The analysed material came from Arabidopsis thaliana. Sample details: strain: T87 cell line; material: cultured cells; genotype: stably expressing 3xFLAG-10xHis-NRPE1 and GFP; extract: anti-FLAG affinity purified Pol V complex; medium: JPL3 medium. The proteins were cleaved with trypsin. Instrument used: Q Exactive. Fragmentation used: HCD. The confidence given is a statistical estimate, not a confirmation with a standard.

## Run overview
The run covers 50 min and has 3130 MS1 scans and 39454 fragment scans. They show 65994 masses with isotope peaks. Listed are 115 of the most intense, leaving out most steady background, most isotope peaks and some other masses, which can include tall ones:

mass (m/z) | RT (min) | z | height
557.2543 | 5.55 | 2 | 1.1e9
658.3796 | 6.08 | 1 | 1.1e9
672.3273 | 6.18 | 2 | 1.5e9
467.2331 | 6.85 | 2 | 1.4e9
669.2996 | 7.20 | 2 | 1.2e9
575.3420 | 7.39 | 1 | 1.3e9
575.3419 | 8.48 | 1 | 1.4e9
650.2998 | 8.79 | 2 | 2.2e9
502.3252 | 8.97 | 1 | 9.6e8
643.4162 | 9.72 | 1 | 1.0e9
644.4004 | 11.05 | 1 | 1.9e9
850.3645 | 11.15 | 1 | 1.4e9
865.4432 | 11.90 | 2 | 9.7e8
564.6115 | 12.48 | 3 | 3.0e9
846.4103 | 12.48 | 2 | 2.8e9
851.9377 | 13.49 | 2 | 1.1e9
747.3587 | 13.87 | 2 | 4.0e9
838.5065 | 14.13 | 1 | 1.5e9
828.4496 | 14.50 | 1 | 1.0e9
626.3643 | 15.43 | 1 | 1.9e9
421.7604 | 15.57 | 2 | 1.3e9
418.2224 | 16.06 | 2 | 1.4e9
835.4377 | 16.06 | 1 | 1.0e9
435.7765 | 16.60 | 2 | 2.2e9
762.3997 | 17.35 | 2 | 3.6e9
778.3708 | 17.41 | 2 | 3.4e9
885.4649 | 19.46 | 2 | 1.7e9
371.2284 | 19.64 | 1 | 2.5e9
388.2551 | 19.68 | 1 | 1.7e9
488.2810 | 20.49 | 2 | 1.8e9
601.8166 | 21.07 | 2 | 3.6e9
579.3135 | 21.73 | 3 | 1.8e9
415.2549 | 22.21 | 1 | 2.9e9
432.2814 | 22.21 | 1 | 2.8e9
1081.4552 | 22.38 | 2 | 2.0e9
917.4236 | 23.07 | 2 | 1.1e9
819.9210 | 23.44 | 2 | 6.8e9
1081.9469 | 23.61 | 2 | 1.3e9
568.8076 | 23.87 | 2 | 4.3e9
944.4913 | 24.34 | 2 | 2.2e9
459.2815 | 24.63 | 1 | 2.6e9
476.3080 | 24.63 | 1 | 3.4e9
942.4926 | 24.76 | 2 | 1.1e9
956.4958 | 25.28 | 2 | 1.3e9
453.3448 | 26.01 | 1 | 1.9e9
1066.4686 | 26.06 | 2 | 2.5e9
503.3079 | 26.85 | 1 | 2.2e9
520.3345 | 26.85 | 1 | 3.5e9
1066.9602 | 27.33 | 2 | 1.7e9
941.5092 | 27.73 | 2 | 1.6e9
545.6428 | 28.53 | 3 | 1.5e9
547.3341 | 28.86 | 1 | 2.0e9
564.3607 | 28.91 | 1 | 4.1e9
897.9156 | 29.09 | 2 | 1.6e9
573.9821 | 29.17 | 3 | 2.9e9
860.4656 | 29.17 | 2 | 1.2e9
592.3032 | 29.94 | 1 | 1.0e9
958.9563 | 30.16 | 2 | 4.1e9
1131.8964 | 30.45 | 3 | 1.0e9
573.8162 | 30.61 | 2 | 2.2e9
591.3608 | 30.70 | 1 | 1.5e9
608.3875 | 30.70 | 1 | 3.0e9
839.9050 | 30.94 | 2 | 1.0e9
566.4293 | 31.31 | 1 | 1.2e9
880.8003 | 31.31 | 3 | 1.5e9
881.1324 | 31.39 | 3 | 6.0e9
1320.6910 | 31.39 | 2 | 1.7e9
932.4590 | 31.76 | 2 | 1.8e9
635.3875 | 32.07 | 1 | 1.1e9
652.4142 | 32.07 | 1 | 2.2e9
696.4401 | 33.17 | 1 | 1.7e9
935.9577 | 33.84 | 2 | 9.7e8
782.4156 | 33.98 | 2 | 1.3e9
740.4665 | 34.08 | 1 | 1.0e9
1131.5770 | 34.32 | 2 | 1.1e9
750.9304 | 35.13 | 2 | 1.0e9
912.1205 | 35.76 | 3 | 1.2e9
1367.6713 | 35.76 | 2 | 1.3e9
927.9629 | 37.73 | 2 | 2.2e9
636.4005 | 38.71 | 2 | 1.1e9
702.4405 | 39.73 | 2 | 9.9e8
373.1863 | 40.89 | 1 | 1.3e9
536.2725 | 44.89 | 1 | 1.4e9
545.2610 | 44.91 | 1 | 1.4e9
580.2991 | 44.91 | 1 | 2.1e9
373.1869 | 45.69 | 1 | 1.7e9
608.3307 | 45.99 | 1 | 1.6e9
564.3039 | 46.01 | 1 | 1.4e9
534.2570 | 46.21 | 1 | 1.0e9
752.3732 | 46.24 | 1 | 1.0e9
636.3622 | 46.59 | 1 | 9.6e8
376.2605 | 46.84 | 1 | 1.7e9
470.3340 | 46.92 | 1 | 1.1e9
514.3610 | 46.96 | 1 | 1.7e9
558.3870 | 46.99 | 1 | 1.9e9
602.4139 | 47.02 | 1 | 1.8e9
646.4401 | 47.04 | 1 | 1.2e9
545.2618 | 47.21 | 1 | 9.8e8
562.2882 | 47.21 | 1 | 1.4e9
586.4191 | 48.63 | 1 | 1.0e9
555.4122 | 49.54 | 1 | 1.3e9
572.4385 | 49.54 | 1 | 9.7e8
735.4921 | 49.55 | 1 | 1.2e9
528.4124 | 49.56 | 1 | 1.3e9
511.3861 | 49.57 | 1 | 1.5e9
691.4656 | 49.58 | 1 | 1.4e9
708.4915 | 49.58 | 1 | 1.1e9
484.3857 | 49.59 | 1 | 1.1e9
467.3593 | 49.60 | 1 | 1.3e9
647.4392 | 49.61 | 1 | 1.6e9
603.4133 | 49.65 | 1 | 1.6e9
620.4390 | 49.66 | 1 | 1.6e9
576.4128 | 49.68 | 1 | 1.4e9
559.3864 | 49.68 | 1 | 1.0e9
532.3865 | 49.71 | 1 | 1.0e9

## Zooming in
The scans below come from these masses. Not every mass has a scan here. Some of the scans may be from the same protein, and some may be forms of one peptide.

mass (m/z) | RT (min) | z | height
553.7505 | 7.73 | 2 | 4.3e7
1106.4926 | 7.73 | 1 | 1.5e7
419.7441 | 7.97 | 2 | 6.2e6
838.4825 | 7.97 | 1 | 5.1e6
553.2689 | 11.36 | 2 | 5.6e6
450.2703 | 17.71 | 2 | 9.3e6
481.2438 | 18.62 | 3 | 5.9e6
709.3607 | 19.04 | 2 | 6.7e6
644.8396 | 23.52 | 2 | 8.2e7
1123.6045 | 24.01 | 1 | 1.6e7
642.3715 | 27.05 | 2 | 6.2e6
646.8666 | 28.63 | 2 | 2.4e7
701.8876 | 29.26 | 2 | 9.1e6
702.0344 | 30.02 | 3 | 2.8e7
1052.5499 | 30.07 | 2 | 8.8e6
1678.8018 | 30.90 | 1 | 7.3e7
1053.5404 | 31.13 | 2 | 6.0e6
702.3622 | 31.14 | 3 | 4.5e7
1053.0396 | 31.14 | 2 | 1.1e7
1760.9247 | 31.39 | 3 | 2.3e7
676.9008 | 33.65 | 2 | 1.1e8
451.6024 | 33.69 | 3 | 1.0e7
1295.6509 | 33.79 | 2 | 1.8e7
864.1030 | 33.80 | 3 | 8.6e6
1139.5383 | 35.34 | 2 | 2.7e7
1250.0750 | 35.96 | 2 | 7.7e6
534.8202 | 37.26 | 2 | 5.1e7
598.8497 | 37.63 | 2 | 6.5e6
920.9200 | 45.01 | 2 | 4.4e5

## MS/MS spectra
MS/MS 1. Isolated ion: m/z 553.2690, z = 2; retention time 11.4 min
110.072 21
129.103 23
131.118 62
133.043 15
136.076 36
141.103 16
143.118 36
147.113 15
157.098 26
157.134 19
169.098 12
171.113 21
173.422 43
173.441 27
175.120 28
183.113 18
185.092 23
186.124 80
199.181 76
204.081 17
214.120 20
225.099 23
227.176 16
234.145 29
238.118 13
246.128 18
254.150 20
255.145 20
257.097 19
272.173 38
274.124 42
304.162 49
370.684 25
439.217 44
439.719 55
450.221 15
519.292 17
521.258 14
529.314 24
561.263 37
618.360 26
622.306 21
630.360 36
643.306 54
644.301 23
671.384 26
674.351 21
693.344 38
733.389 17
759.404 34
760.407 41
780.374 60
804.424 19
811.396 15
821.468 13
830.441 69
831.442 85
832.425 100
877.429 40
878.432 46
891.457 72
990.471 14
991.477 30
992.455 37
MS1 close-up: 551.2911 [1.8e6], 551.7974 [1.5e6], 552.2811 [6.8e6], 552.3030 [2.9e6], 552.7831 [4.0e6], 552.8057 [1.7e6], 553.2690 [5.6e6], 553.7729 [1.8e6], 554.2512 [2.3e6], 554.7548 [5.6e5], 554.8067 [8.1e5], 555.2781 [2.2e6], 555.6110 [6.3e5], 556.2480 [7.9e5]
ID: IC[+57.0215]GTIAADER
ID confidence: high, 99%
From: Stearoyl-[acyl-carrier-protein] 9-desaturase 5, chloroplastic (S-ACP-DES5, Q9M879) (or a close relative)
Assigned peaks:
- y1, 175.120
- y2, 304.162
- y5, 561.263
- y6, 674.351
- y8, 832.425
- y9, 992.455
- b2, 274.124
- a2, 246.128
- imm C(cam), 133.043
Looks chimeric with: IC[+57.0215]AETGVTPR (2+), giving y2 272.173, y5 529.314, y6 630.360, y7 759.404, y8 830.441, y9 990.471

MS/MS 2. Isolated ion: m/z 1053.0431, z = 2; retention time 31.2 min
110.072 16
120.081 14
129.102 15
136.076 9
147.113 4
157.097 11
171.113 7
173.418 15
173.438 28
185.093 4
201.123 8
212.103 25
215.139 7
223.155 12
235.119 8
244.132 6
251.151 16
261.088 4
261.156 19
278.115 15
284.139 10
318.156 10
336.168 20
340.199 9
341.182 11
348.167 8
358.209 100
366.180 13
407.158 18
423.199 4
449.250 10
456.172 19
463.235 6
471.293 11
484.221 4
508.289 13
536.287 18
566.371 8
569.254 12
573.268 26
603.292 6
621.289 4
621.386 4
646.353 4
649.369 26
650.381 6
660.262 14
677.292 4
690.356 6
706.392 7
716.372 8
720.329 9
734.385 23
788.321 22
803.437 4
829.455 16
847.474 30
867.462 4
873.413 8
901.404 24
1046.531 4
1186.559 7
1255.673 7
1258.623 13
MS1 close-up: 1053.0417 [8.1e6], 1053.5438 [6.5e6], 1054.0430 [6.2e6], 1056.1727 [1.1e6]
ID: TPHLDGLLPN[+0.9840]GNFEQIPNK
ID confidence: fairly high, 95%
From: DUF642 domain-containing protein (C24_LOCUS10521, A0A5S9X659)
Assigned peaks:
- y1, 147.113
- y2, 261.156
- y3, 358.209
- y4, 471.293
- y9, 1046.531
- y11, 1258.623
- b3, 336.168
- b4, 449.250
- b7, 734.385
- b8, 847.474
- y1-H2O, 129.102
- y2-NH3, 244.132
- y3-H2O, 340.199
- y3-NH3, 341.182
- b3-H2O, 318.156
- b6-H2O, 603.292
- b7-H2O, 716.372
- b8-H2O, 829.455
- a2, 171.113
- a7, 706.392
- internal-HLD, 366.180
- internal-HLDG, 423.199
- internal-PHLD, 463.235
- internal-PN[+0.9840]GNFE, 660.262
- imm H, 110.072
- imm F, 120.081

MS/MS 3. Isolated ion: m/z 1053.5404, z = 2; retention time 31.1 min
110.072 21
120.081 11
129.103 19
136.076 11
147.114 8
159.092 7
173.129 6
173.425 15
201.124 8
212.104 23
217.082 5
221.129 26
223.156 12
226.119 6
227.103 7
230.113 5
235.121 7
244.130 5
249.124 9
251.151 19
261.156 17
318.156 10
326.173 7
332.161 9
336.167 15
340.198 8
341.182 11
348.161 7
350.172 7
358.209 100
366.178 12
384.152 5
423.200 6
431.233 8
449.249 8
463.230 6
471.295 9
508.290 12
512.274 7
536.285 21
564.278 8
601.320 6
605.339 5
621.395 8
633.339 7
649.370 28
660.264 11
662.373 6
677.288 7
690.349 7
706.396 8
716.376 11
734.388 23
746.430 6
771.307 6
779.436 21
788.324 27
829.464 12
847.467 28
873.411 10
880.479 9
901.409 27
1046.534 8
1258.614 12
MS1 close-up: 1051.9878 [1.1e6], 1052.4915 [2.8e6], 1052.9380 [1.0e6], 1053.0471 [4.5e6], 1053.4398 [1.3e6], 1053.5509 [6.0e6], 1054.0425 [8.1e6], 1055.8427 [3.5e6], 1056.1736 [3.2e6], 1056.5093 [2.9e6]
ID: TPHLDGLLPN[+0.9840]GNFEQIPNK isolated at M+1
ID confidence: fairly high, 90%
From: DUF642 domain-containing protein (C24_LOCUS10521, A0A5S9X659)
Assigned peaks:
- y1, 147.114
- y2, 261.156
- y3, 358.209
- y4, 471.295
- y9, 1046.534
- y11, 1258.614
- b3, 336.167
- b4, 449.249
- b5, 564.278
- b7, 734.388
- b8, 847.467
- y1-H2O, 129.103
- y2-NH3, 244.130
- y3-H2O, 340.198
- y3-NH3, 341.182
- b3-H2O, 318.156
- b4-H2O, 431.233
- b7-H2O, 716.376
- b8-H2O, 829.464
- a5, 536.285
- internal-LPN[+0.9840], 326.173
- internal-HLD, 366.178
- internal-PN[+0.9840]GN, 384.152
- internal-HLDG, 423.200
- internal-PHLD, 463.230
- internal-PHLDGL, 633.339
- internal-PN[+0.9840]GNFE, 660.264
- imm H, 110.072
- imm F, 120.081

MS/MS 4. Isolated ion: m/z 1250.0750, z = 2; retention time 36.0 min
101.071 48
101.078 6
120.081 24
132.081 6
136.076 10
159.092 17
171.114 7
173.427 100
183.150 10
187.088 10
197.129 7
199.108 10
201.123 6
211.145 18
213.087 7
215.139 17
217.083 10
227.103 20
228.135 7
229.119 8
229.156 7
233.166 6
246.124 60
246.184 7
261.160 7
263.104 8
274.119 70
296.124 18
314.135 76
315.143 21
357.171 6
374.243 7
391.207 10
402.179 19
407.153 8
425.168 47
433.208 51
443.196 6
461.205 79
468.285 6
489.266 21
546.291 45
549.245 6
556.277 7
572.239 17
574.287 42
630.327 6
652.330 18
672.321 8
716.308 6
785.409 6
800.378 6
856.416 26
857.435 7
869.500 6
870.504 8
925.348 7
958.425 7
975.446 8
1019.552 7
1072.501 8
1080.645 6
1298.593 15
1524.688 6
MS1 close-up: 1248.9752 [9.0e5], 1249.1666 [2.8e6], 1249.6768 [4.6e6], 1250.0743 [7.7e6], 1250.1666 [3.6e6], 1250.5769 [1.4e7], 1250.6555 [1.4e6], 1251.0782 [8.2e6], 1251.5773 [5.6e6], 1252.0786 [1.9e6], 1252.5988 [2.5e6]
ID: SWQPTDFLPEPESEGFYDQVK
ID confidence: high, 99%
From: Stearoyl-[acyl-carrier-protein] 9-desaturase 5, chloroplastic (S-ACP-DES5, Q9M879) (or a close relative)
Assigned peaks:
- y2, 246.184
- y3, 374.243
- y4, 489.266
- y5, 652.330
- y7, 856.416
- y13, 1524.688
- b2, 274.119
- b3, 402.179
- b8, 975.446
- b9, 1072.501
- b11, 1298.593
- y2-NH3, 229.156
- b8-NH3, 958.425
- a2, 246.124
- internal-PTD-H2O, 296.124
- internal-PTD, 314.135
- internal-YDQ, 407.153
- internal-PTDF, 461.205
- internal-PTDFL, 574.287
- imm Q, 101.071
- imm F, 120.081
- imm Y, 136.076
- imm W, 159.092

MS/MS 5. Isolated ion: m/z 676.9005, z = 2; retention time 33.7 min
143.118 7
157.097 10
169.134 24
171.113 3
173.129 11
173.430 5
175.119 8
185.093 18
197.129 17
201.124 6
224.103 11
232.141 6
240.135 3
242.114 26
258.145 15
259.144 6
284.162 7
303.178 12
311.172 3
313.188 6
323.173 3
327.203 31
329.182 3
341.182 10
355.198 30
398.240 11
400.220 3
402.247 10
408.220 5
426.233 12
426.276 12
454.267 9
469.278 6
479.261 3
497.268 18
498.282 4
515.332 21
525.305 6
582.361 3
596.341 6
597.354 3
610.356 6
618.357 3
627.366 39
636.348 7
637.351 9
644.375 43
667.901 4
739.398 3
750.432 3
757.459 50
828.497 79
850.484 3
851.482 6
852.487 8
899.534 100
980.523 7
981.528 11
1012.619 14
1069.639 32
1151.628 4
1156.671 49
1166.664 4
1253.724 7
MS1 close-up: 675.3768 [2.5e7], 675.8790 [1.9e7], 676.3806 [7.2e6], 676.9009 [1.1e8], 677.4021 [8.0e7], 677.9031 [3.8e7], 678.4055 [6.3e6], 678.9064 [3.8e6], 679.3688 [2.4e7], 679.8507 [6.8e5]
ID: VPSGLAAIELVAGR
ID confidence: high, 99%
From: DUF642 domain-containing protein (C24_LOCUS10521, A0A5S9X659)
Assigned peaks:
- y1, 175.119
- y2, 232.141
- y3, 303.178
- y4, 402.247
- y5, 515.332
- y6, 644.375
- y7, 757.459
- y8, 828.497
- y9, 899.534
- y10, 1012.619
- y11, 1069.639
- y12, 1156.671
- y13, 1253.724
- y13++, 627.366
- b2, 197.129
- b3, 284.162
- b4, 341.182
- b5, 454.267
- b6, 525.305
- b7, 596.341
- y13-H2O++, 618.357
- b4-H2O, 323.173
- a2, 169.134
- a4, 313.188
- p-H2O++, 667.901
- internal-GL-CO, 143.118
- internal-PS-CO, 157.097
- internal-GL, 171.113
- internal-PS, 185.093
- internal-PSG-H2O, 224.103
- internal-SGL-H2O, 240.135
- internal-PSG, 242.114
- internal-SGL, 258.145
- internal-SGLA, 329.182
- internal-PSGL, 355.198
- internal-PSGLA, 426.233

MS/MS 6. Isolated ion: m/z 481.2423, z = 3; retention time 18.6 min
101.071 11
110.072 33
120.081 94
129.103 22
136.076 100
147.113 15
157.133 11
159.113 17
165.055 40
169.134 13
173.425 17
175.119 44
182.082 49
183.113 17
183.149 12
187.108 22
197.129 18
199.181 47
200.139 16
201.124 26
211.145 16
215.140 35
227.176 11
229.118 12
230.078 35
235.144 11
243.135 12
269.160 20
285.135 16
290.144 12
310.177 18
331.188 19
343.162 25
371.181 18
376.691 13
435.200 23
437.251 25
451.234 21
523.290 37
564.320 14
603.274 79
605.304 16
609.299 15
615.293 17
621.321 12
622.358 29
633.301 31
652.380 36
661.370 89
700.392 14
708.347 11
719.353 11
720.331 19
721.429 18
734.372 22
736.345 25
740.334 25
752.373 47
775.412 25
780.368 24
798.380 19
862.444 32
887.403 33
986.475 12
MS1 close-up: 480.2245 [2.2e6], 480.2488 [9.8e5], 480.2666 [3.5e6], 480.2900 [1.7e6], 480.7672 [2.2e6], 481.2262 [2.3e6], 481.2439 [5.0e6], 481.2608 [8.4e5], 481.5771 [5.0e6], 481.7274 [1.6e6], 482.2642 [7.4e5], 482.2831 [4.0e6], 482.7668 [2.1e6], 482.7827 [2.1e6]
ID: IDNLVFHPSEDR
ID confidence: high, 99%
From: Probable acyl-CoA dehydrogenase IBR3 (IBR3, Q8RWZ3)
Assigned peaks:
- y1, 175.119
- y2, 290.144
- y5, 603.274
- y6, 740.334
- y7, 887.403
- y8, 986.475
- b2, 229.118
- b3, 343.162
- y7-H2O++, 435.200
- a2, 201.124
- imm H, 110.072
- imm F, 120.081

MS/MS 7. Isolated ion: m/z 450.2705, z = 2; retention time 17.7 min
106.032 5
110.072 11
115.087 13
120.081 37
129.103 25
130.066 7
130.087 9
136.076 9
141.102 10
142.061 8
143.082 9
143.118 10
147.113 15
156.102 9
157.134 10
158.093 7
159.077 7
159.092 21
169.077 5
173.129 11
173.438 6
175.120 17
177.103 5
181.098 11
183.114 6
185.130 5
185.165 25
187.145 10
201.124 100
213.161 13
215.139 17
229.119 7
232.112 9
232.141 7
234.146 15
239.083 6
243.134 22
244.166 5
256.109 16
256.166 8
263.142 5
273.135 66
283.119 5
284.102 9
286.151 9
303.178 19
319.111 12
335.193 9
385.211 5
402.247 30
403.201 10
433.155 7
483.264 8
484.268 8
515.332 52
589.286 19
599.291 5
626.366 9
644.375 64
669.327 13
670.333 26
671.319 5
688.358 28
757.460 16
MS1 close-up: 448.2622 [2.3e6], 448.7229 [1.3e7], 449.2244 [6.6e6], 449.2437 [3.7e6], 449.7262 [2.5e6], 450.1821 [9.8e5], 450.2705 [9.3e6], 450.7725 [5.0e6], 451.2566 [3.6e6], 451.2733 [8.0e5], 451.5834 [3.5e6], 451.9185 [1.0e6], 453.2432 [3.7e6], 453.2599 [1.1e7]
Against scan 5, the neutral mass is about 453.26 Da lighter. Recurring here: that scan's y1, y2, y3, y4, y5, y6 and y7. Shifted by that mass: that scan's b7 to 143.082 (b2 here).
ID: AAIELVAGR
ID confidence: high, 99%
From: DUF642 domain-containing protein (C24_LOCUS10521, A0A5S9X659)
Assigned peaks:
- y1, 175.120
- y2, 232.141
- y3, 303.178
- y4, 402.247
- y5, 515.332
- y6, 644.375
- y7, 757.460
- b2, 143.082
- b3, 256.166
- b4, 385.211
- y1-NH3, 158.093
- y3-NH3, 286.151
- y6-H2O, 626.366
- a2, 115.087

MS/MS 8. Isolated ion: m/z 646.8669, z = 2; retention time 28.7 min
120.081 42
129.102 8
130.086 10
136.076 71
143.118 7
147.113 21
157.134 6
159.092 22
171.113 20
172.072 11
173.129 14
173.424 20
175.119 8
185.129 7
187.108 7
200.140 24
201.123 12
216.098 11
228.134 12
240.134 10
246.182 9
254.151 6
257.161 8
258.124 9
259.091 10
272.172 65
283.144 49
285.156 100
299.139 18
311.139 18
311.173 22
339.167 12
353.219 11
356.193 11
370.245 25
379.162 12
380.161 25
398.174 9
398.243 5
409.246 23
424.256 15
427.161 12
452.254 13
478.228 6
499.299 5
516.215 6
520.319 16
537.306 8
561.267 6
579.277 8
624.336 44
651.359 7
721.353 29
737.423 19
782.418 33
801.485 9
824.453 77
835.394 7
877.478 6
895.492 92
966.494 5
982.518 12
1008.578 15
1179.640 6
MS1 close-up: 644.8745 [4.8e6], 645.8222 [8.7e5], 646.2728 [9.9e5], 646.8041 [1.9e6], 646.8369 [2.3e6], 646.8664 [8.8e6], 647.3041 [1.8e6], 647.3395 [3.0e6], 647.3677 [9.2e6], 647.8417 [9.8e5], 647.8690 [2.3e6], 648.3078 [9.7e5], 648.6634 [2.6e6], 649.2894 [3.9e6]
ID: LGNLASISQYVK
ID confidence: high, 99%
From: DUF642 domain-containing protein (C24_LOCUS10521, A0A5S9X659)
Assigned peaks:
- y1, 147.113
- y2, 246.182
- y3, 409.246
- y4, 537.306
- y5, 624.336
- y6, 737.423
- y7, 824.453
- y8, 895.492
- y9, 1008.578
- y11, 1179.640
- b2, 171.113
- b3, 285.156
- b4, 398.243
- y1-H2O, 129.102
- y1-NH3, 130.086
- y8-H2O, 877.478
- b5-NH3, 452.254
- a2, 143.118
- a3, 257.161
- a4, 370.245
- internal-LA-CO, 157.134
- internal-GN, 172.072
- internal-SI-CO, 173.129
- internal-LA, 185.129
- internal-NL-CO, 200.140
- internal-SI, 201.123
- internal-SQ, 216.098
- internal-NL, 228.134
- internal-GNLA, 356.193
- internal-SQY, 379.162
- internal-SQYV, 478.228
- imm Y, 136.076

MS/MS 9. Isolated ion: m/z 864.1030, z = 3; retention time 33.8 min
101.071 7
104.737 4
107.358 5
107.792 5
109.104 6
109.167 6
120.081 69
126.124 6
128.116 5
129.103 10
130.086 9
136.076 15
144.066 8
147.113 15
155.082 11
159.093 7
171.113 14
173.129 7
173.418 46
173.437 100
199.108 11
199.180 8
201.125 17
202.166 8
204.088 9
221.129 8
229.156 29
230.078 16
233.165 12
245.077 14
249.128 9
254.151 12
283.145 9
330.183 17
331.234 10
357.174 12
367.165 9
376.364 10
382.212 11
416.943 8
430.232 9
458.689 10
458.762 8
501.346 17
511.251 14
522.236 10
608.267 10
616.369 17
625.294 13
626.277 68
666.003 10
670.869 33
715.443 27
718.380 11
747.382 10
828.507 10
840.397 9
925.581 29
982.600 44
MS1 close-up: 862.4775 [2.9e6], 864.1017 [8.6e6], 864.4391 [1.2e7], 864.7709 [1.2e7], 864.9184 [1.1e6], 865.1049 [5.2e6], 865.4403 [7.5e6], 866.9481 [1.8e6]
ID: VTFYNPGVQEDPTC[+57.0215]GPIVDAVAIK
ID confidence: high, 99%
From: DUF642 domain-containing protein (C24_LOCUS10521, A0A5S9X659)
Assigned peaks:
- y1, 147.113
- y3, 331.234
- y5, 501.346
- y6, 616.369
- y7, 715.443
- y8, 828.507
- y9, 925.581
- y10, 982.600
- y13++, 670.869
- b2, 201.125
- b4, 511.251
- b5, 625.294
- y1-H2O, 129.103
- y1-NH3, 130.086
- b3-H2O, 330.183
- b5-NH3, 608.267
- a2, 173.129
- internal-PGV, 254.151
- internal-PGVQ, 382.212
- internal-FYNP, 522.236
- internal-PGVQED, 626.277
- imm Q, 101.071
- imm F, 120.081
- imm Y, 136.076

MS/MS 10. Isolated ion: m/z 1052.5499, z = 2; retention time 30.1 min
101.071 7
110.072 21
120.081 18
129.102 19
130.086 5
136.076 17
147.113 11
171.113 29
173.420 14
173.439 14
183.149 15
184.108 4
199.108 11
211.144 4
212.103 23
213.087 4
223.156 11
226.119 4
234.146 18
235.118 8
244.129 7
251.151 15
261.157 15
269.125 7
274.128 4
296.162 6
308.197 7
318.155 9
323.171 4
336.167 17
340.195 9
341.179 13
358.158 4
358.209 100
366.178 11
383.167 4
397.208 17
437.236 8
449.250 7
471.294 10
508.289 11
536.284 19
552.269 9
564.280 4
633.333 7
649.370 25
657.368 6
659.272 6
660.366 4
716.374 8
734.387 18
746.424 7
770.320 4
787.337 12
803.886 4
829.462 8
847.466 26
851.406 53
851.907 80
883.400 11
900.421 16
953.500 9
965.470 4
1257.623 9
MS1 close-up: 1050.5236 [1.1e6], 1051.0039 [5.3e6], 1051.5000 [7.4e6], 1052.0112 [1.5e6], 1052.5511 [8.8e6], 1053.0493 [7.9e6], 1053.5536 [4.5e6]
Compared with scan 2, the neutral mass is about 0.99 Da lighter. Recurring here: scan 2's b3, b4, b7, b8, y1, y2, y3 and y4. Moved by the same mass: that scan's y11 to 1257.623.
ID: TPHLDGLLPNGNFEQIPNK
ID confidence: high, 98%
From: DUF642 domain-containing protein (C24_LOCUS10521, A0A5S9X659)
Assigned peaks:
- y1, 147.113
- y2, 261.157
- y3, 358.209
- y4, 471.294
- y11, 1257.623
- y17++, 953.500
- b2, 199.108
- b3, 336.167
- b4, 449.250
- b5, 564.280
- b7, 734.387
- b8, 847.466
- y1-H2O, 129.102
- y1-NH3, 130.086
- y2-NH3, 244.129
- y3-NH3, 341.179
- b3-H2O, 318.155
- b7-H2O, 716.374
- b8-H2O, 829.462
- a2, 171.113
- a5, 536.284
- internal-PNG, 269.125
- internal-HLD, 366.178
- internal-PNGN, 383.167
- internal-PHLDGL, 633.333
- imm Q, 101.071
- imm H, 110.072
- imm F, 120.081

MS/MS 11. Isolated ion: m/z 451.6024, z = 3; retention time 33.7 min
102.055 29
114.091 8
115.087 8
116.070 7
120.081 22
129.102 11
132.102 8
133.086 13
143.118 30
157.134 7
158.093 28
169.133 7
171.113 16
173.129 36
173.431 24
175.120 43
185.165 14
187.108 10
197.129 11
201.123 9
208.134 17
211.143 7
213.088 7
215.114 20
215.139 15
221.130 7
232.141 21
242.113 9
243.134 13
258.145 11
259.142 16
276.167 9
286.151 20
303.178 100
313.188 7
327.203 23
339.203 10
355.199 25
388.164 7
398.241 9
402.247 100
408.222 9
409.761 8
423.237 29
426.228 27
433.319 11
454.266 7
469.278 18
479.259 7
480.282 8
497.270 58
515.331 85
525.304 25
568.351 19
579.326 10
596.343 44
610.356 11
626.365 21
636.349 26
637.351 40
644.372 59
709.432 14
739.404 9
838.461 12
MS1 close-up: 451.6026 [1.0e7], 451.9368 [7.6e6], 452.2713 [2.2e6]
The same neutral mass as scan 5, in a different charge state and at about the same time. The peaks in common include that scan's b6, b7, y1, y2, y3, y4, y5 and y6.
ID: VPSGLAAIELVAGR
ID confidence: high, 99%
From: DUF642 domain-containing protein (C24_LOCUS10521, A0A5S9X659)
Assigned peaks:
- y1, 175.120
- y2, 232.141
- y3, 303.178
- y4, 402.247
- y5, 515.331
- y6, 644.372
- b2, 197.129
- b5, 454.266
- b6, 525.304
- b7, 596.343
- b8, 709.432
- b9, 838.461
- y1-NH3, 158.093
- y2-NH3, 215.114
- y3-NH3, 286.151
- y6-H2O, 626.365
- a2, 169.133
- internal-GL-CO, 143.118
- internal-GL, 171.113
- internal-IE-CO, 215.139
- internal-PSG, 242.113
- internal-IE, 243.134
- internal-SGL, 258.145
- internal-GLAA, 313.188
- internal-PSGL, 355.199
- internal-PSGLAA, 497.270
- imm E, 102.055

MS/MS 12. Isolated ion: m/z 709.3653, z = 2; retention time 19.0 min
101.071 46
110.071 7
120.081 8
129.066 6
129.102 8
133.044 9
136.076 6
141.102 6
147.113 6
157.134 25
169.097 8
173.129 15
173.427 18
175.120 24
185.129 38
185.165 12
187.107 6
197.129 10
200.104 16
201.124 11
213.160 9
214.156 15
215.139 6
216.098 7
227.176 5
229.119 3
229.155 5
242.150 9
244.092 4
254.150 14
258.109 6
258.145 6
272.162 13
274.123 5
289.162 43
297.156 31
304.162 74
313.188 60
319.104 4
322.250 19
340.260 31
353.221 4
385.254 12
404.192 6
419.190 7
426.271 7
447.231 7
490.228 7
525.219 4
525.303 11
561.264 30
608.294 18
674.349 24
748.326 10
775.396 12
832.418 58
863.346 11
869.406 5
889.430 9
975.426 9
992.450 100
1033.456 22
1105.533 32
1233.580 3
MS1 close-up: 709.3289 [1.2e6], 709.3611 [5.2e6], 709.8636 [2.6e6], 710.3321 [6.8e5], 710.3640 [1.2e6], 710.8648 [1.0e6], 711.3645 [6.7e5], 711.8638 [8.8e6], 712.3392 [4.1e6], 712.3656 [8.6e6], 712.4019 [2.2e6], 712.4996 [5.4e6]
Against scan 1, the neutral mass is about 312.19 Da heavier. Recurring here: that scan's y1, y2, y5, y6, y8 and y9.
ID: LAQIC[+57.0215]GTIAADER
ID confidence: fairly high, 90%
From: Stearoyl-[acyl-carrier-protein] 9-desaturase 5, chloroplastic (S-ACP-DES5, Q9M879)
Assigned peaks:
- y1, 175.120
- y2, 304.162
- y3, 419.190
- y4, 490.228
- y5, 561.264
- y6, 674.349
- y7, 775.396
- y8, 832.418
- y9, 992.450
- y10, 1105.533
- b2, 185.129
- b3, 313.188
- b4, 426.271
- y9-NH3, 975.426
- y11-H2O++, 608.294
- a2, 157.134
- internal-TI-H2O, 197.129
- internal-AQ, 200.104
- internal-QI-CO, 214.156
- internal-TI, 215.139
- internal-QI, 242.150
- internal-AAD, 258.109
- internal-IC[+57.0215], 274.123
- imm Q, 101.071
- imm C(cam), 133.044
Looks chimeric with: LASIGLDNTEDNR (2+), giving b3 272.162, y2 289.162, y3 404.192, y6 748.326, y7 863.346, y9 1033.456, y11 1233.580

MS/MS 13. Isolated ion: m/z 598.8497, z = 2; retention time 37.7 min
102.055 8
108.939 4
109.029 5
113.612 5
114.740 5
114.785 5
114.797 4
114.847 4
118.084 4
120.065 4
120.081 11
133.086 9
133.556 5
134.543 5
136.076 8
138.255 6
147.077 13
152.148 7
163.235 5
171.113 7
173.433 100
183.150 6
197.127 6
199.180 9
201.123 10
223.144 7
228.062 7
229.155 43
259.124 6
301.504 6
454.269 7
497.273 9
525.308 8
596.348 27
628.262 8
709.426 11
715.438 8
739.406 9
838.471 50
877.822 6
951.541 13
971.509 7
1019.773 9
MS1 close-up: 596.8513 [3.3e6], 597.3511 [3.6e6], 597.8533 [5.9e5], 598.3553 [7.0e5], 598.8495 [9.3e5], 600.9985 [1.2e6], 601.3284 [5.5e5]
Compared with scan 11, this peptide measures about 156.10 Da lighter. The peaks in common include that scan's b2, b5, b6, b7, b8 and b9. Moved by the same mass: scan 11's y3 to 147.077 (y2 here).
ID: VPSGLAAIELVAG
ID confidence: high, 99%
From: DUF642 domain-containing protein (C24_LOCUS10521, A0A5S9X659)
Assigned peaks:
- y2, 147.077
- b2, 197.127
- b5, 454.269
- b6, 525.308
- b7, 596.348
- b8, 709.426
- b9, 838.471
- b10, 951.541
- internal-PSGLAA, 497.273
- imm E, 102.055

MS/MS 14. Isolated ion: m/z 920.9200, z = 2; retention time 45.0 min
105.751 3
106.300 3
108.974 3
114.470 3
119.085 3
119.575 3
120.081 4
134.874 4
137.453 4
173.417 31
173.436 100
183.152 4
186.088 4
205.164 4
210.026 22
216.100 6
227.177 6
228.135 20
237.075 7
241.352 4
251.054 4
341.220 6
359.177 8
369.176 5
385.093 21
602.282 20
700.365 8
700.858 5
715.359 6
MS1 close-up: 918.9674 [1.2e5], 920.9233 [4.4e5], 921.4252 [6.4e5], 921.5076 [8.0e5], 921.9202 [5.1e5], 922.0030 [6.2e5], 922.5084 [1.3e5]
ID: no reliable match

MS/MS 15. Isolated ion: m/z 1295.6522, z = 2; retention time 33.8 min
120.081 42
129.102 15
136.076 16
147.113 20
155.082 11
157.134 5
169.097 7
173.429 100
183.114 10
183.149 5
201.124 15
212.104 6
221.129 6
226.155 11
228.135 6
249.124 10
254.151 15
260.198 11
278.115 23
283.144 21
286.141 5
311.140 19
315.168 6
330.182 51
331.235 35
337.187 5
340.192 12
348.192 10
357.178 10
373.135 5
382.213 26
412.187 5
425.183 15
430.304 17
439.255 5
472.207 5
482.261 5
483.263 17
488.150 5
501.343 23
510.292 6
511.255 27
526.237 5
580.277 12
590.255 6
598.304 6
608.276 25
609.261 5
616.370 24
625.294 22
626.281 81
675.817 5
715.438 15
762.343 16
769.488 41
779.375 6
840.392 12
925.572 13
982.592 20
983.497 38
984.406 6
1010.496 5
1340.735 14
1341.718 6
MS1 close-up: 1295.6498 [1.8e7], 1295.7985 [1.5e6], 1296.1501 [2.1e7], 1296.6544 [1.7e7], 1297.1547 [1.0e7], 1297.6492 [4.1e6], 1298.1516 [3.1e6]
The same neutral mass as scan 9, at another charge and at about the same time. Recurring here: scan 9's b5, y1, y3, y5, y6, y7, y9 and y10.
ID: VTFYNPGVQEDPTC[+57.0215]GPIVDAVAIK
ID confidence: high, 99%
From: DUF642 domain-containing protein (C24_LOCUS10521, A0A5S9X659)
Assigned peaks:
- y1, 147.113
- y2, 260.198
- y3, 331.235
- y4, 430.304
- y5, 501.343
- y6, 616.370
- y7, 715.438
- y9, 925.572
- y10, 982.592
- y13, 1340.735
- y19++, 983.497
- b2, 201.124
- b3, 348.192
- b4, 511.255
- b5, 625.294
- b7, 779.375
- y1-H2O, 129.102
- b2-H2O, 183.114
- b3-H2O, 330.182
- b5-NH3, 608.276
- b7-NH3, 762.343
- a4, 483.263
- internal-PG, 155.082
- internal-NP, 212.104
- internal-TF-CO, 221.129
- internal-VQ, 228.135
- internal-TF, 249.124
- internal-PGV, 254.151
- internal-YN, 278.115
- internal-FY-CO, 283.144
- internal-VDA, 286.141
- internal-FY, 311.140
- internal-VQE, 357.178
- internal-QED, 373.135
- internal-TFY, 412.187
- internal-FYN, 425.183
- internal-VQED, 472.207
- internal-PGVQED, 626.281
- imm F, 120.081
- imm Y, 136.076

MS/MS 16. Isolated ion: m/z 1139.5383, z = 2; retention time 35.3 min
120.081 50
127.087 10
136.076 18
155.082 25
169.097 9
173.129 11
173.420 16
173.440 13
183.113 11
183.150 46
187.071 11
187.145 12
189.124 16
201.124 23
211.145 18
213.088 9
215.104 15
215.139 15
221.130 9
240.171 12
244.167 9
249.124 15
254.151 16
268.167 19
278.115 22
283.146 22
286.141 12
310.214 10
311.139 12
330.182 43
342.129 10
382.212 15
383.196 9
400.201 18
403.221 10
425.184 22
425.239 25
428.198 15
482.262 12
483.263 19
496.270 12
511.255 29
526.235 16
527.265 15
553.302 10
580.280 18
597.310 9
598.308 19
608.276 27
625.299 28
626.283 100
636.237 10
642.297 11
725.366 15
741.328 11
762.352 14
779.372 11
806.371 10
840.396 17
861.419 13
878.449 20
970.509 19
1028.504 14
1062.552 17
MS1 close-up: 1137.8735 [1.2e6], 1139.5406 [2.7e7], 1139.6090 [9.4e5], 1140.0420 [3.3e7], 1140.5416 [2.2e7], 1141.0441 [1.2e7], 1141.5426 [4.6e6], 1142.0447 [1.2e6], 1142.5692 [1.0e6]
Compared with scan 9, the neutral mass is about 312.23 Da lighter. The peaks in common include scan 9's b2, b4 and b5. Shifted by that mass: scan 9's y5 to 189.124 (y2 here), y7 to 403.221 (y4 here).
ID: VTFYNPGVQEDPTC[+57.0215]GPIVDAV
ID confidence: fairly high, 90%
From: DUF642 domain-containing protein (C24_LOCUS10521, A0A5S9X659)
Assigned peaks:
- y2, 189.124
- y4, 403.221
- y10, 1028.504
- b2, 201.124
- b4, 511.255
- b5, 625.299
- b7, 779.372
- b8, 878.449
- y3-H2O, 286.141
- b2-H2O, 183.113
- b3-H2O, 330.182
- b5-NH3, 608.276
- b7-NH3, 762.352
- b8-NH3, 861.419
- a2, 173.129
- a4, 483.263
- internal-PGV, 254.151
- internal-GPI, 268.167
- internal-PIV, 310.214
- internal-EDP, 342.129
- internal-PGVQ, 382.212
- internal-FYN, 425.184
- internal-PIVD, 425.239
- internal-C[+57.0215]GPI, 428.198
- internal-PGVQED, 626.283
- imm F, 120.081
- imm Y, 136.076

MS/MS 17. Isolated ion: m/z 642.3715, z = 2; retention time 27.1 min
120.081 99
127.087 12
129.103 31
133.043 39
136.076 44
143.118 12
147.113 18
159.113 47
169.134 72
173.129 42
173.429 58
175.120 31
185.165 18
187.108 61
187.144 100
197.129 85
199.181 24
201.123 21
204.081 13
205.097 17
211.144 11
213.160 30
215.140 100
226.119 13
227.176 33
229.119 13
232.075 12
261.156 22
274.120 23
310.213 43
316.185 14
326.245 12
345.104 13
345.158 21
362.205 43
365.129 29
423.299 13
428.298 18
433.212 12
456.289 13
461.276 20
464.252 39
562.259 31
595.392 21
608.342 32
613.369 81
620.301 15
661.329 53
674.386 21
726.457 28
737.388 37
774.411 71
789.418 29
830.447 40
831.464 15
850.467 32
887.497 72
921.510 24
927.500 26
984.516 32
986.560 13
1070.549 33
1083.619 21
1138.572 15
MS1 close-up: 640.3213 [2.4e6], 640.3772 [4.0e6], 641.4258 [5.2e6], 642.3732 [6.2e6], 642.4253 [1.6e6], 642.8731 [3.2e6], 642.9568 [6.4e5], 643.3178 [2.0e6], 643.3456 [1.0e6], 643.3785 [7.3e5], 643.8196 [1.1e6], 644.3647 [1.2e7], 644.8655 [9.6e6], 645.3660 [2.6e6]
ID: SIPVILVENSGR
ID confidence: high, 99%
From: Translocase of chloroplast 34, chloroplastic (TOC34, Q38906)
Assigned peaks:
- y1, 175.120
- y4, 433.212
- y5, 562.259
- y6, 661.329
- y7, 774.411
- y8, 887.497
- y9, 986.560
- y10, 1083.619
- b2, 201.123
- a2, 173.129

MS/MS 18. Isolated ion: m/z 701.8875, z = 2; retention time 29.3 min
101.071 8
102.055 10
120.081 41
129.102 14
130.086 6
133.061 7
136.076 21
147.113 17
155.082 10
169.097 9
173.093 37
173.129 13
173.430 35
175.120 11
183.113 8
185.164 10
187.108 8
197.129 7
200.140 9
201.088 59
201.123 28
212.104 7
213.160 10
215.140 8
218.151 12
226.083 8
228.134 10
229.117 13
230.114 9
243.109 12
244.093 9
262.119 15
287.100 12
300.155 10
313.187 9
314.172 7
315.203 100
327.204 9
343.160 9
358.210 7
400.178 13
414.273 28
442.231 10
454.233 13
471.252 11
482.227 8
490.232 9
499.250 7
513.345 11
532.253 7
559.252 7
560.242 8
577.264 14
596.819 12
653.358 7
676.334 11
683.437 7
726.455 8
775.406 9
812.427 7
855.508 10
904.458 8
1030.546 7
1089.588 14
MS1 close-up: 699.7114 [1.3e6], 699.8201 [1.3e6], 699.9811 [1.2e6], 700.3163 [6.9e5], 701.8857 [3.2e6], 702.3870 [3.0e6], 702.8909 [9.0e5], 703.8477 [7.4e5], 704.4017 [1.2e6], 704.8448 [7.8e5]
ID: AEISFENVVVPAK
ID confidence: high, 99%
From: Probable acyl-CoA dehydrogenase IBR3 (IBR3, Q8RWZ3)
Assigned peaks:
- y1, 147.113
- y2, 218.151
- y3, 315.203
- y4, 414.273
- y5, 513.345
- y7, 726.455
- y8, 855.508
- y10, 1089.588
- b2, 201.088
- b3, 314.172
- y1-H2O, 129.102
- y1-NH3, 130.086
- y2-H2O, 200.140
- y2-NH3, 201.123
- a2, 173.093
- internal-PA, 169.097
- internal-VP, 197.129
- internal-EN-H2O, 226.083
- internal-EN, 244.093
- internal-NVV, 313.187
- internal-ENV, 343.160
- internal-ENVV, 442.231
- internal-FENV, 490.232
- imm E, 102.055
- imm F, 120.081

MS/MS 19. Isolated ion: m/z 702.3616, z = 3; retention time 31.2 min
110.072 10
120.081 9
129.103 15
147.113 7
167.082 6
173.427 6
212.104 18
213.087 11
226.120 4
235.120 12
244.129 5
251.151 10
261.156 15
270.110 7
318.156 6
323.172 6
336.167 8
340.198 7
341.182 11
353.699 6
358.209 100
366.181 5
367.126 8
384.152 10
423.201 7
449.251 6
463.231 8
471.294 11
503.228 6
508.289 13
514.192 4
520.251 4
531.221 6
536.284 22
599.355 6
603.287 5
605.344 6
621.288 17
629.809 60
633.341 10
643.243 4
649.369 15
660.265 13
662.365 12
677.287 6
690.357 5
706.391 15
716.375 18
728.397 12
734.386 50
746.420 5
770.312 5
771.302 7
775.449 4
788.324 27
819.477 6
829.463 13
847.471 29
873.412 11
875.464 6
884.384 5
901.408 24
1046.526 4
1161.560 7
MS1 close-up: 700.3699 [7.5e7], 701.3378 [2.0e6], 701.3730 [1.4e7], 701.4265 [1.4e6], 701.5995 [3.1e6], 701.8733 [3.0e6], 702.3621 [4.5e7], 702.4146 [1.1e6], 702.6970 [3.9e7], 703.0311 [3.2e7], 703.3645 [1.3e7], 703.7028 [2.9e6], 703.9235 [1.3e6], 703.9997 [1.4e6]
The same neutral mass as scan 2, in a different charge state and at about the same time. Recurring here: scan 2's b4, b7, b8, y1, y2, y3, y4 and y9.
ID: TPHLDGLLPN[+0.9840]GNFEQIPNK
ID confidence: fairly high, 95%
From: DUF642 domain-containing protein (C24_LOCUS10521, A0A5S9X659)
Assigned peaks:
- y1, 147.113
- y2, 261.156
- y3, 358.209
- y4, 471.294
- y5, 599.355
- y6, 728.397
- y7, 875.464
- y9, 1046.526
- y10, 1161.560
- y11++, 629.809
- b3, 336.167
- b4, 449.251
- b7, 734.386
- b8, 847.471
- y1-H2O, 129.103
- y2-NH3, 244.129
- y3-H2O, 340.198
- y3-NH3, 341.182
- b3-H2O, 318.156
- b6-H2O, 603.287
- b7-H2O, 716.375
- b8-H2O, 829.463
- a7, 706.391
- a8, 819.477
- internal-PN, 212.104
- internal-PN[+0.9840], 213.087
- internal-PH, 235.120
- internal-HL, 251.151
- internal-PN[+0.9840]G, 270.110
- internal-PN[+0.9840]GN, 384.152
- internal-HLDG, 423.201
- internal-PHLD, 463.231
- internal-PHLDG, 520.251
- internal-PN[+0.9840]GNF, 531.221
- internal-PHLDGL, 633.341
- internal-PN[+0.9840]GNFE, 660.265
- imm H, 110.072
- imm F, 120.081

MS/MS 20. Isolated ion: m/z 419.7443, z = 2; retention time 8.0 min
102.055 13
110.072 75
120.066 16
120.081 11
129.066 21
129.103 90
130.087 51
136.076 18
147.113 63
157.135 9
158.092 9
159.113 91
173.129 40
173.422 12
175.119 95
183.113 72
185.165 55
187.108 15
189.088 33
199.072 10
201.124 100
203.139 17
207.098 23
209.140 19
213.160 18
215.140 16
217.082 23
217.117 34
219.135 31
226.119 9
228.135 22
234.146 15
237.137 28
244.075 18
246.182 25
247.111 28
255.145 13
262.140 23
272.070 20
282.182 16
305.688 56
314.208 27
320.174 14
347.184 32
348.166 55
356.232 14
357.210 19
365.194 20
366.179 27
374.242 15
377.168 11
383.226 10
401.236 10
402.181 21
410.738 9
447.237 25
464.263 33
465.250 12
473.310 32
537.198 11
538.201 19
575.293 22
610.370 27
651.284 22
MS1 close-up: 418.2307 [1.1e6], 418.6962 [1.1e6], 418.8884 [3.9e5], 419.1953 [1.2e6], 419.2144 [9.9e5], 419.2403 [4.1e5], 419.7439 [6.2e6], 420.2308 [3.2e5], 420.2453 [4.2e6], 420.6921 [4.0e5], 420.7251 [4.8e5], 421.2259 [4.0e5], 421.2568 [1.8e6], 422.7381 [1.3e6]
ID: EVHVQVK
ID confidence: high, 99%
From: Stearoyl-[acyl-carrier-protein] 9-desaturase 5, chloroplastic (S-ACP-DES5, Q9M879)
Assigned peaks:
- y1, 147.113
- y2, 246.182
- y3, 374.242
- y4, 473.310
- y5, 610.370
- y5++, 305.688
- b3, 366.179
- b4, 465.250
- y1-H2O, 129.103
- y1-NH3, 130.087
- y3-H2O, 356.232
- y3-NH3, 357.210
- b3-H2O, 348.166
- b4-H2O, 447.237
- b5-H2O, 575.293
- a1, 102.055
- a2, 201.124
- p-H2O++, 410.738
- internal-HVQ, 365.194
- internal-VHVQ, 464.263
- imm H, 110.072

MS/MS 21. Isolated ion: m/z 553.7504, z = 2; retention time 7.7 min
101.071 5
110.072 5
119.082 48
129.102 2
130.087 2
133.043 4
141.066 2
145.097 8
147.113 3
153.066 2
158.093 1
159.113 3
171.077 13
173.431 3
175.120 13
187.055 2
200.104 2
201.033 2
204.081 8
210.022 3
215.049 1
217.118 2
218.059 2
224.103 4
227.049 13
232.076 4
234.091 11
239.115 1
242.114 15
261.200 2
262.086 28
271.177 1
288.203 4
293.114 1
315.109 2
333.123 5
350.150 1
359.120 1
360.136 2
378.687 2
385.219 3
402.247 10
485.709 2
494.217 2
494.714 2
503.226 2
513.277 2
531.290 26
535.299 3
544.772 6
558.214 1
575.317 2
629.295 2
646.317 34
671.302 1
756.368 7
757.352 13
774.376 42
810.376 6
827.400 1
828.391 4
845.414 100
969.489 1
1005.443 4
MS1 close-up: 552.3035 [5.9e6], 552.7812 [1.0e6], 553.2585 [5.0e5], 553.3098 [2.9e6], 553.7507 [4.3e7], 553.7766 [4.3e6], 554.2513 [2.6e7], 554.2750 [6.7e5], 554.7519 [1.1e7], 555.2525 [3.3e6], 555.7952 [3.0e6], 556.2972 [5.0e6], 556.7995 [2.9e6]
ID: TC[+57.0215]AQDENIR
ID confidence: high, 99%
From: DUF642 domain-containing protein (C24_LOCUS10521, A0A5S9X659)
Assigned peaks:
- y1, 175.120
- y2, 288.203
- y3, 402.247
- y4, 531.290
- y5, 646.317
- y6, 774.376
- y7, 845.414
- y8, 1005.443
- y8++, 503.226
- b2, 262.086
- b3, 333.123
- y1-NH3, 158.093
- y2-NH3, 271.177
- y3-NH3, 385.219
- y4-H2O, 513.277
- y5-NH3, 629.295
- y6-H2O, 756.368
- y6-NH3, 757.352
- y6-H2O++, 378.687
- y7-H2O, 827.400
- y7-NH3, 828.391
- y8-H2O++, 494.217
- y8-NH3++, 494.714
- b3-H2O, 315.109
- a2, 234.091
- internal-AQ, 200.104
- internal-C[+57.0215]A-CO, 204.081
- internal-C[+57.0215]A, 232.076
- internal-DEN, 359.120
- internal-C[+57.0215]AQ, 360.136
- imm Q, 101.071
- imm C(cam), 133.043

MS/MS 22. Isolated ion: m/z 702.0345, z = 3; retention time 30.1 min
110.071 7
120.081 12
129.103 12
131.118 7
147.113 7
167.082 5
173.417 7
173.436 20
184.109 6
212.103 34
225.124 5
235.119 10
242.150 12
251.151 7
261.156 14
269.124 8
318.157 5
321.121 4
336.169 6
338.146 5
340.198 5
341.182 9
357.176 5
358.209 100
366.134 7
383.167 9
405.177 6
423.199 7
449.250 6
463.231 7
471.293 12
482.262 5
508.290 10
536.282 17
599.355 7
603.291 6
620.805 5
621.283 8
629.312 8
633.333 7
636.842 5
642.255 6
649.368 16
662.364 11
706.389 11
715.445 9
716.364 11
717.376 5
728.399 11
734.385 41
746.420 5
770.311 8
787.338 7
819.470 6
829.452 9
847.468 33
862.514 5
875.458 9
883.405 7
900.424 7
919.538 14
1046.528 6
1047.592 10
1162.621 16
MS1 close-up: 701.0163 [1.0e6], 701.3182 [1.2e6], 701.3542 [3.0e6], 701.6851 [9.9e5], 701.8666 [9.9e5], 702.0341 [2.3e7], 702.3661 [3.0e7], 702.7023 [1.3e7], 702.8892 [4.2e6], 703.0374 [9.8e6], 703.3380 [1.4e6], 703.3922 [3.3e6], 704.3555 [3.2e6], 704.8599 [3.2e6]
Same neutral mass as scan 10, at another charge and at about the same time. Shared peaks include that scan's b3, b4, b7, b8, y1, y2, y3 and y4.
ID: TPHLDGLLPNGNFEQIPNK
ID confidence: high, 99%
From: DUF642 domain-containing protein (C24_LOCUS10521, A0A5S9X659)
Assigned peaks:
- y1, 147.113
- y2, 261.156
- y3, 358.209
- y4, 471.293
- y5, 599.355
- y6, 728.399
- y7, 875.458
- y9, 1046.528
- y11++, 629.312
- b3, 336.169
- b4, 449.250
- b7, 734.385
- b8, 847.468
- y1-H2O, 129.103
- y3-H2O, 340.198
- y3-NH3, 341.182
- y11-NH3++, 620.805
- b3-H2O, 318.157
- b6-H2O, 603.291
- b7-H2O, 716.364
- b8-H2O, 829.452
- a7, 706.389
- a8, 819.470
- internal-PN-CO, 184.109
- internal-PN, 212.103
- internal-PH, 235.119
- internal-QI, 242.150
- internal-HL, 251.151
- internal-PNG, 269.124
- internal-PNGN, 383.167
- internal-FEQ, 405.177
- internal-HLDG, 423.199
- internal-PHLD, 463.231
- internal-PHLDGL, 633.333
- imm H, 110.071
- imm F, 120.081

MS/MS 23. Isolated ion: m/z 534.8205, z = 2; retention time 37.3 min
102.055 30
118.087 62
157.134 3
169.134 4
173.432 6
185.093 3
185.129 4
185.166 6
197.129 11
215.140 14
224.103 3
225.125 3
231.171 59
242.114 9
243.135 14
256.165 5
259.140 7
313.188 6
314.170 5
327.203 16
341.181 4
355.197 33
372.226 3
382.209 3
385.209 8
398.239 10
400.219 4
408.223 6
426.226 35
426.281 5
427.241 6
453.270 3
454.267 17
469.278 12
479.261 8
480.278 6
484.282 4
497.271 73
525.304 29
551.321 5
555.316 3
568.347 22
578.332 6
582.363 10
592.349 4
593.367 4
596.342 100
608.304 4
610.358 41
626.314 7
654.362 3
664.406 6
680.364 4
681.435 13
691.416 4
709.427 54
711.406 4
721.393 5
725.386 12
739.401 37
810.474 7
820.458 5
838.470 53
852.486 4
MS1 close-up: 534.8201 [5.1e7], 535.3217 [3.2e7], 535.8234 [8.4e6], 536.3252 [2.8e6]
Relative to scan 13, the neutral mass is about 128.06 Da lighter. Shared peaks include that scan's b2, b5, b6, b7, b8 and b9.
ID: VPSGLAAIELV
ID confidence: high, 99%
From: DUF642 domain-containing protein (C24_LOCUS10521, A0A5S9X659)
Assigned peaks:
- y1, 118.087
- y2, 231.171
- b2, 197.129
- b4, 341.181
- b5, 454.267
- b6, 525.304
- b7, 596.342
- b8, 709.427
- b9, 838.470
- b7-H2O, 578.332
- b8-H2O, 691.416
- b9-H2O, 820.458
- a2, 169.134
- a3, 256.165
- a4, 313.188
- a7, 568.347
- a8, 681.435
- a9, 810.474
- internal-LA-CO, 157.134
- internal-PS, 185.093
- internal-LA, 185.129
- internal-IE-CO, 215.140
- internal-PSG-H2O, 224.103
- internal-IE-H2O, 225.125
- internal-PSG, 242.114
- internal-IE, 243.135
- internal-AIE, 314.170
- internal-PSGL, 355.197
- internal-AAIE, 385.209
- internal-PSGLAA, 497.271
- imm E, 102.055

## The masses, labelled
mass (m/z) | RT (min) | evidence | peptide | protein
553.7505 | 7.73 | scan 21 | TC[+57.0215]AQDENIR | DUF642 domain-containing protein (A0A5S9X659)
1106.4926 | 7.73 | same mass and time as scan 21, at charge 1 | TC[+57.0215]AQDENIR | DUF642 domain-containing protein (A0A5S9X659)
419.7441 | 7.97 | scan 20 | EVHVQVK | S-ACP-DES5
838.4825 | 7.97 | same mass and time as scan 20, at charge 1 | EVHVQVK | S-ACP-DES5
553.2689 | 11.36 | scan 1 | IC[+57.0215]GTIAADER | S-ACP-DES5 (or a close relative)
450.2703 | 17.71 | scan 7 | AAIELVAGR | DUF642 domain-containing protein (A0A5S9X659)
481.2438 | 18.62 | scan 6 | IDNLVFHPSEDR | IBR3
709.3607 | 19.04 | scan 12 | LAQIC[+57.0215]GTIAADER | S-ACP-DES5
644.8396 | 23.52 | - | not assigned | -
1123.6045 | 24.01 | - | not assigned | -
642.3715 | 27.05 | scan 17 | SIPVILVENSGR | TOC34
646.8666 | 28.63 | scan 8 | LGNLASISQYVK | DUF642 domain-containing protein (A0A5S9X659)
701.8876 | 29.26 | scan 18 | AEISFENVVVPAK | IBR3
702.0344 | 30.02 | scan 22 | TPHLDGLLPNGNFEQIPNK | DUF642 domain-containing protein (A0A5S9X659)
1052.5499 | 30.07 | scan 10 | TPHLDGLLPNGNFEQIPNK | DUF642 domain-containing protein (A0A5S9X659)
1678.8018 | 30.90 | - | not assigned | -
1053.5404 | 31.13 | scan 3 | TPHLDGLLPN[+0.9840]GNFEQIPNK isolated at M+1 | DUF642 domain-containing protein (A0A5S9X659)
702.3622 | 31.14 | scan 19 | TPHLDGLLPN[+0.9840]GNFEQIPNK | DUF642 domain-containing protein (A0A5S9X659)
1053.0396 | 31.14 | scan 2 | TPHLDGLLPN[+0.9840]GNFEQIPNK | DUF642 domain-containing protein (A0A5S9X659)
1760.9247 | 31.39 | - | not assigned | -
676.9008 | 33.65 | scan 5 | VPSGLAAIELVAGR | DUF642 domain-containing protein (A0A5S9X659)
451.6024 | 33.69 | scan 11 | VPSGLAAIELVAGR | DUF642 domain-containing protein (A0A5S9X659)
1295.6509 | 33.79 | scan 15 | VTFYNPGVQEDPTC[+57.0215]GPIVDAVAIK | DUF642 domain-containing protein (A0A5S9X659)
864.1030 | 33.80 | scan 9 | VTFYNPGVQEDPTC[+57.0215]GPIVDAVAIK | DUF642 domain-containing protein (A0A5S9X659)
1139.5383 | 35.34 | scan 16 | VTFYNPGVQEDPTC[+57.0215]GPIVDAV | DUF642 domain-containing protein (A0A5S9X659)
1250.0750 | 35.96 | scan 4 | SWQPTDFLPEPESEGFYDQVK | S-ACP-DES5 (or a close relative)
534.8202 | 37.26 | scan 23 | VPSGLAAIELV | DUF642 domain-containing protein (A0A5S9X659)
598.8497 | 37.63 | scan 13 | VPSGLAAIELVAG | DUF642 domain-containing protein (A0A5S9X659)
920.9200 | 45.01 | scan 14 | not assigned | -

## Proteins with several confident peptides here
- Scans 1, 4, 12 and 20: 4 peptides of Stearoyl-[acyl-carrier-protein] 9-desaturase 5, chloroplastic (S-ACP-DES5, Q9M879). These scans cover residues 55-61, 93-113 and 250-262 of its 396 residues. 2 of the peptides could also come from a close relative.
- Scans 2, 3, 5, 7, 8, 9, 10, 11, 13, 15, 16, 19, 21, 22 and 23: 9 peptides of DUF642 domain-containing protein (C24_LOCUS10521, A0A5S9X659). These scans cover residues 27-45, 93-104, 120-128, 165-188 and 254-267 of its 370 residues.
- Scans 6 and 18: 2 peptides of Probable acyl-CoA dehydrogenase IBR3 (IBR3, Q8RWZ3). These scans cover residues 234-245 and 648-660 of its 824 residues.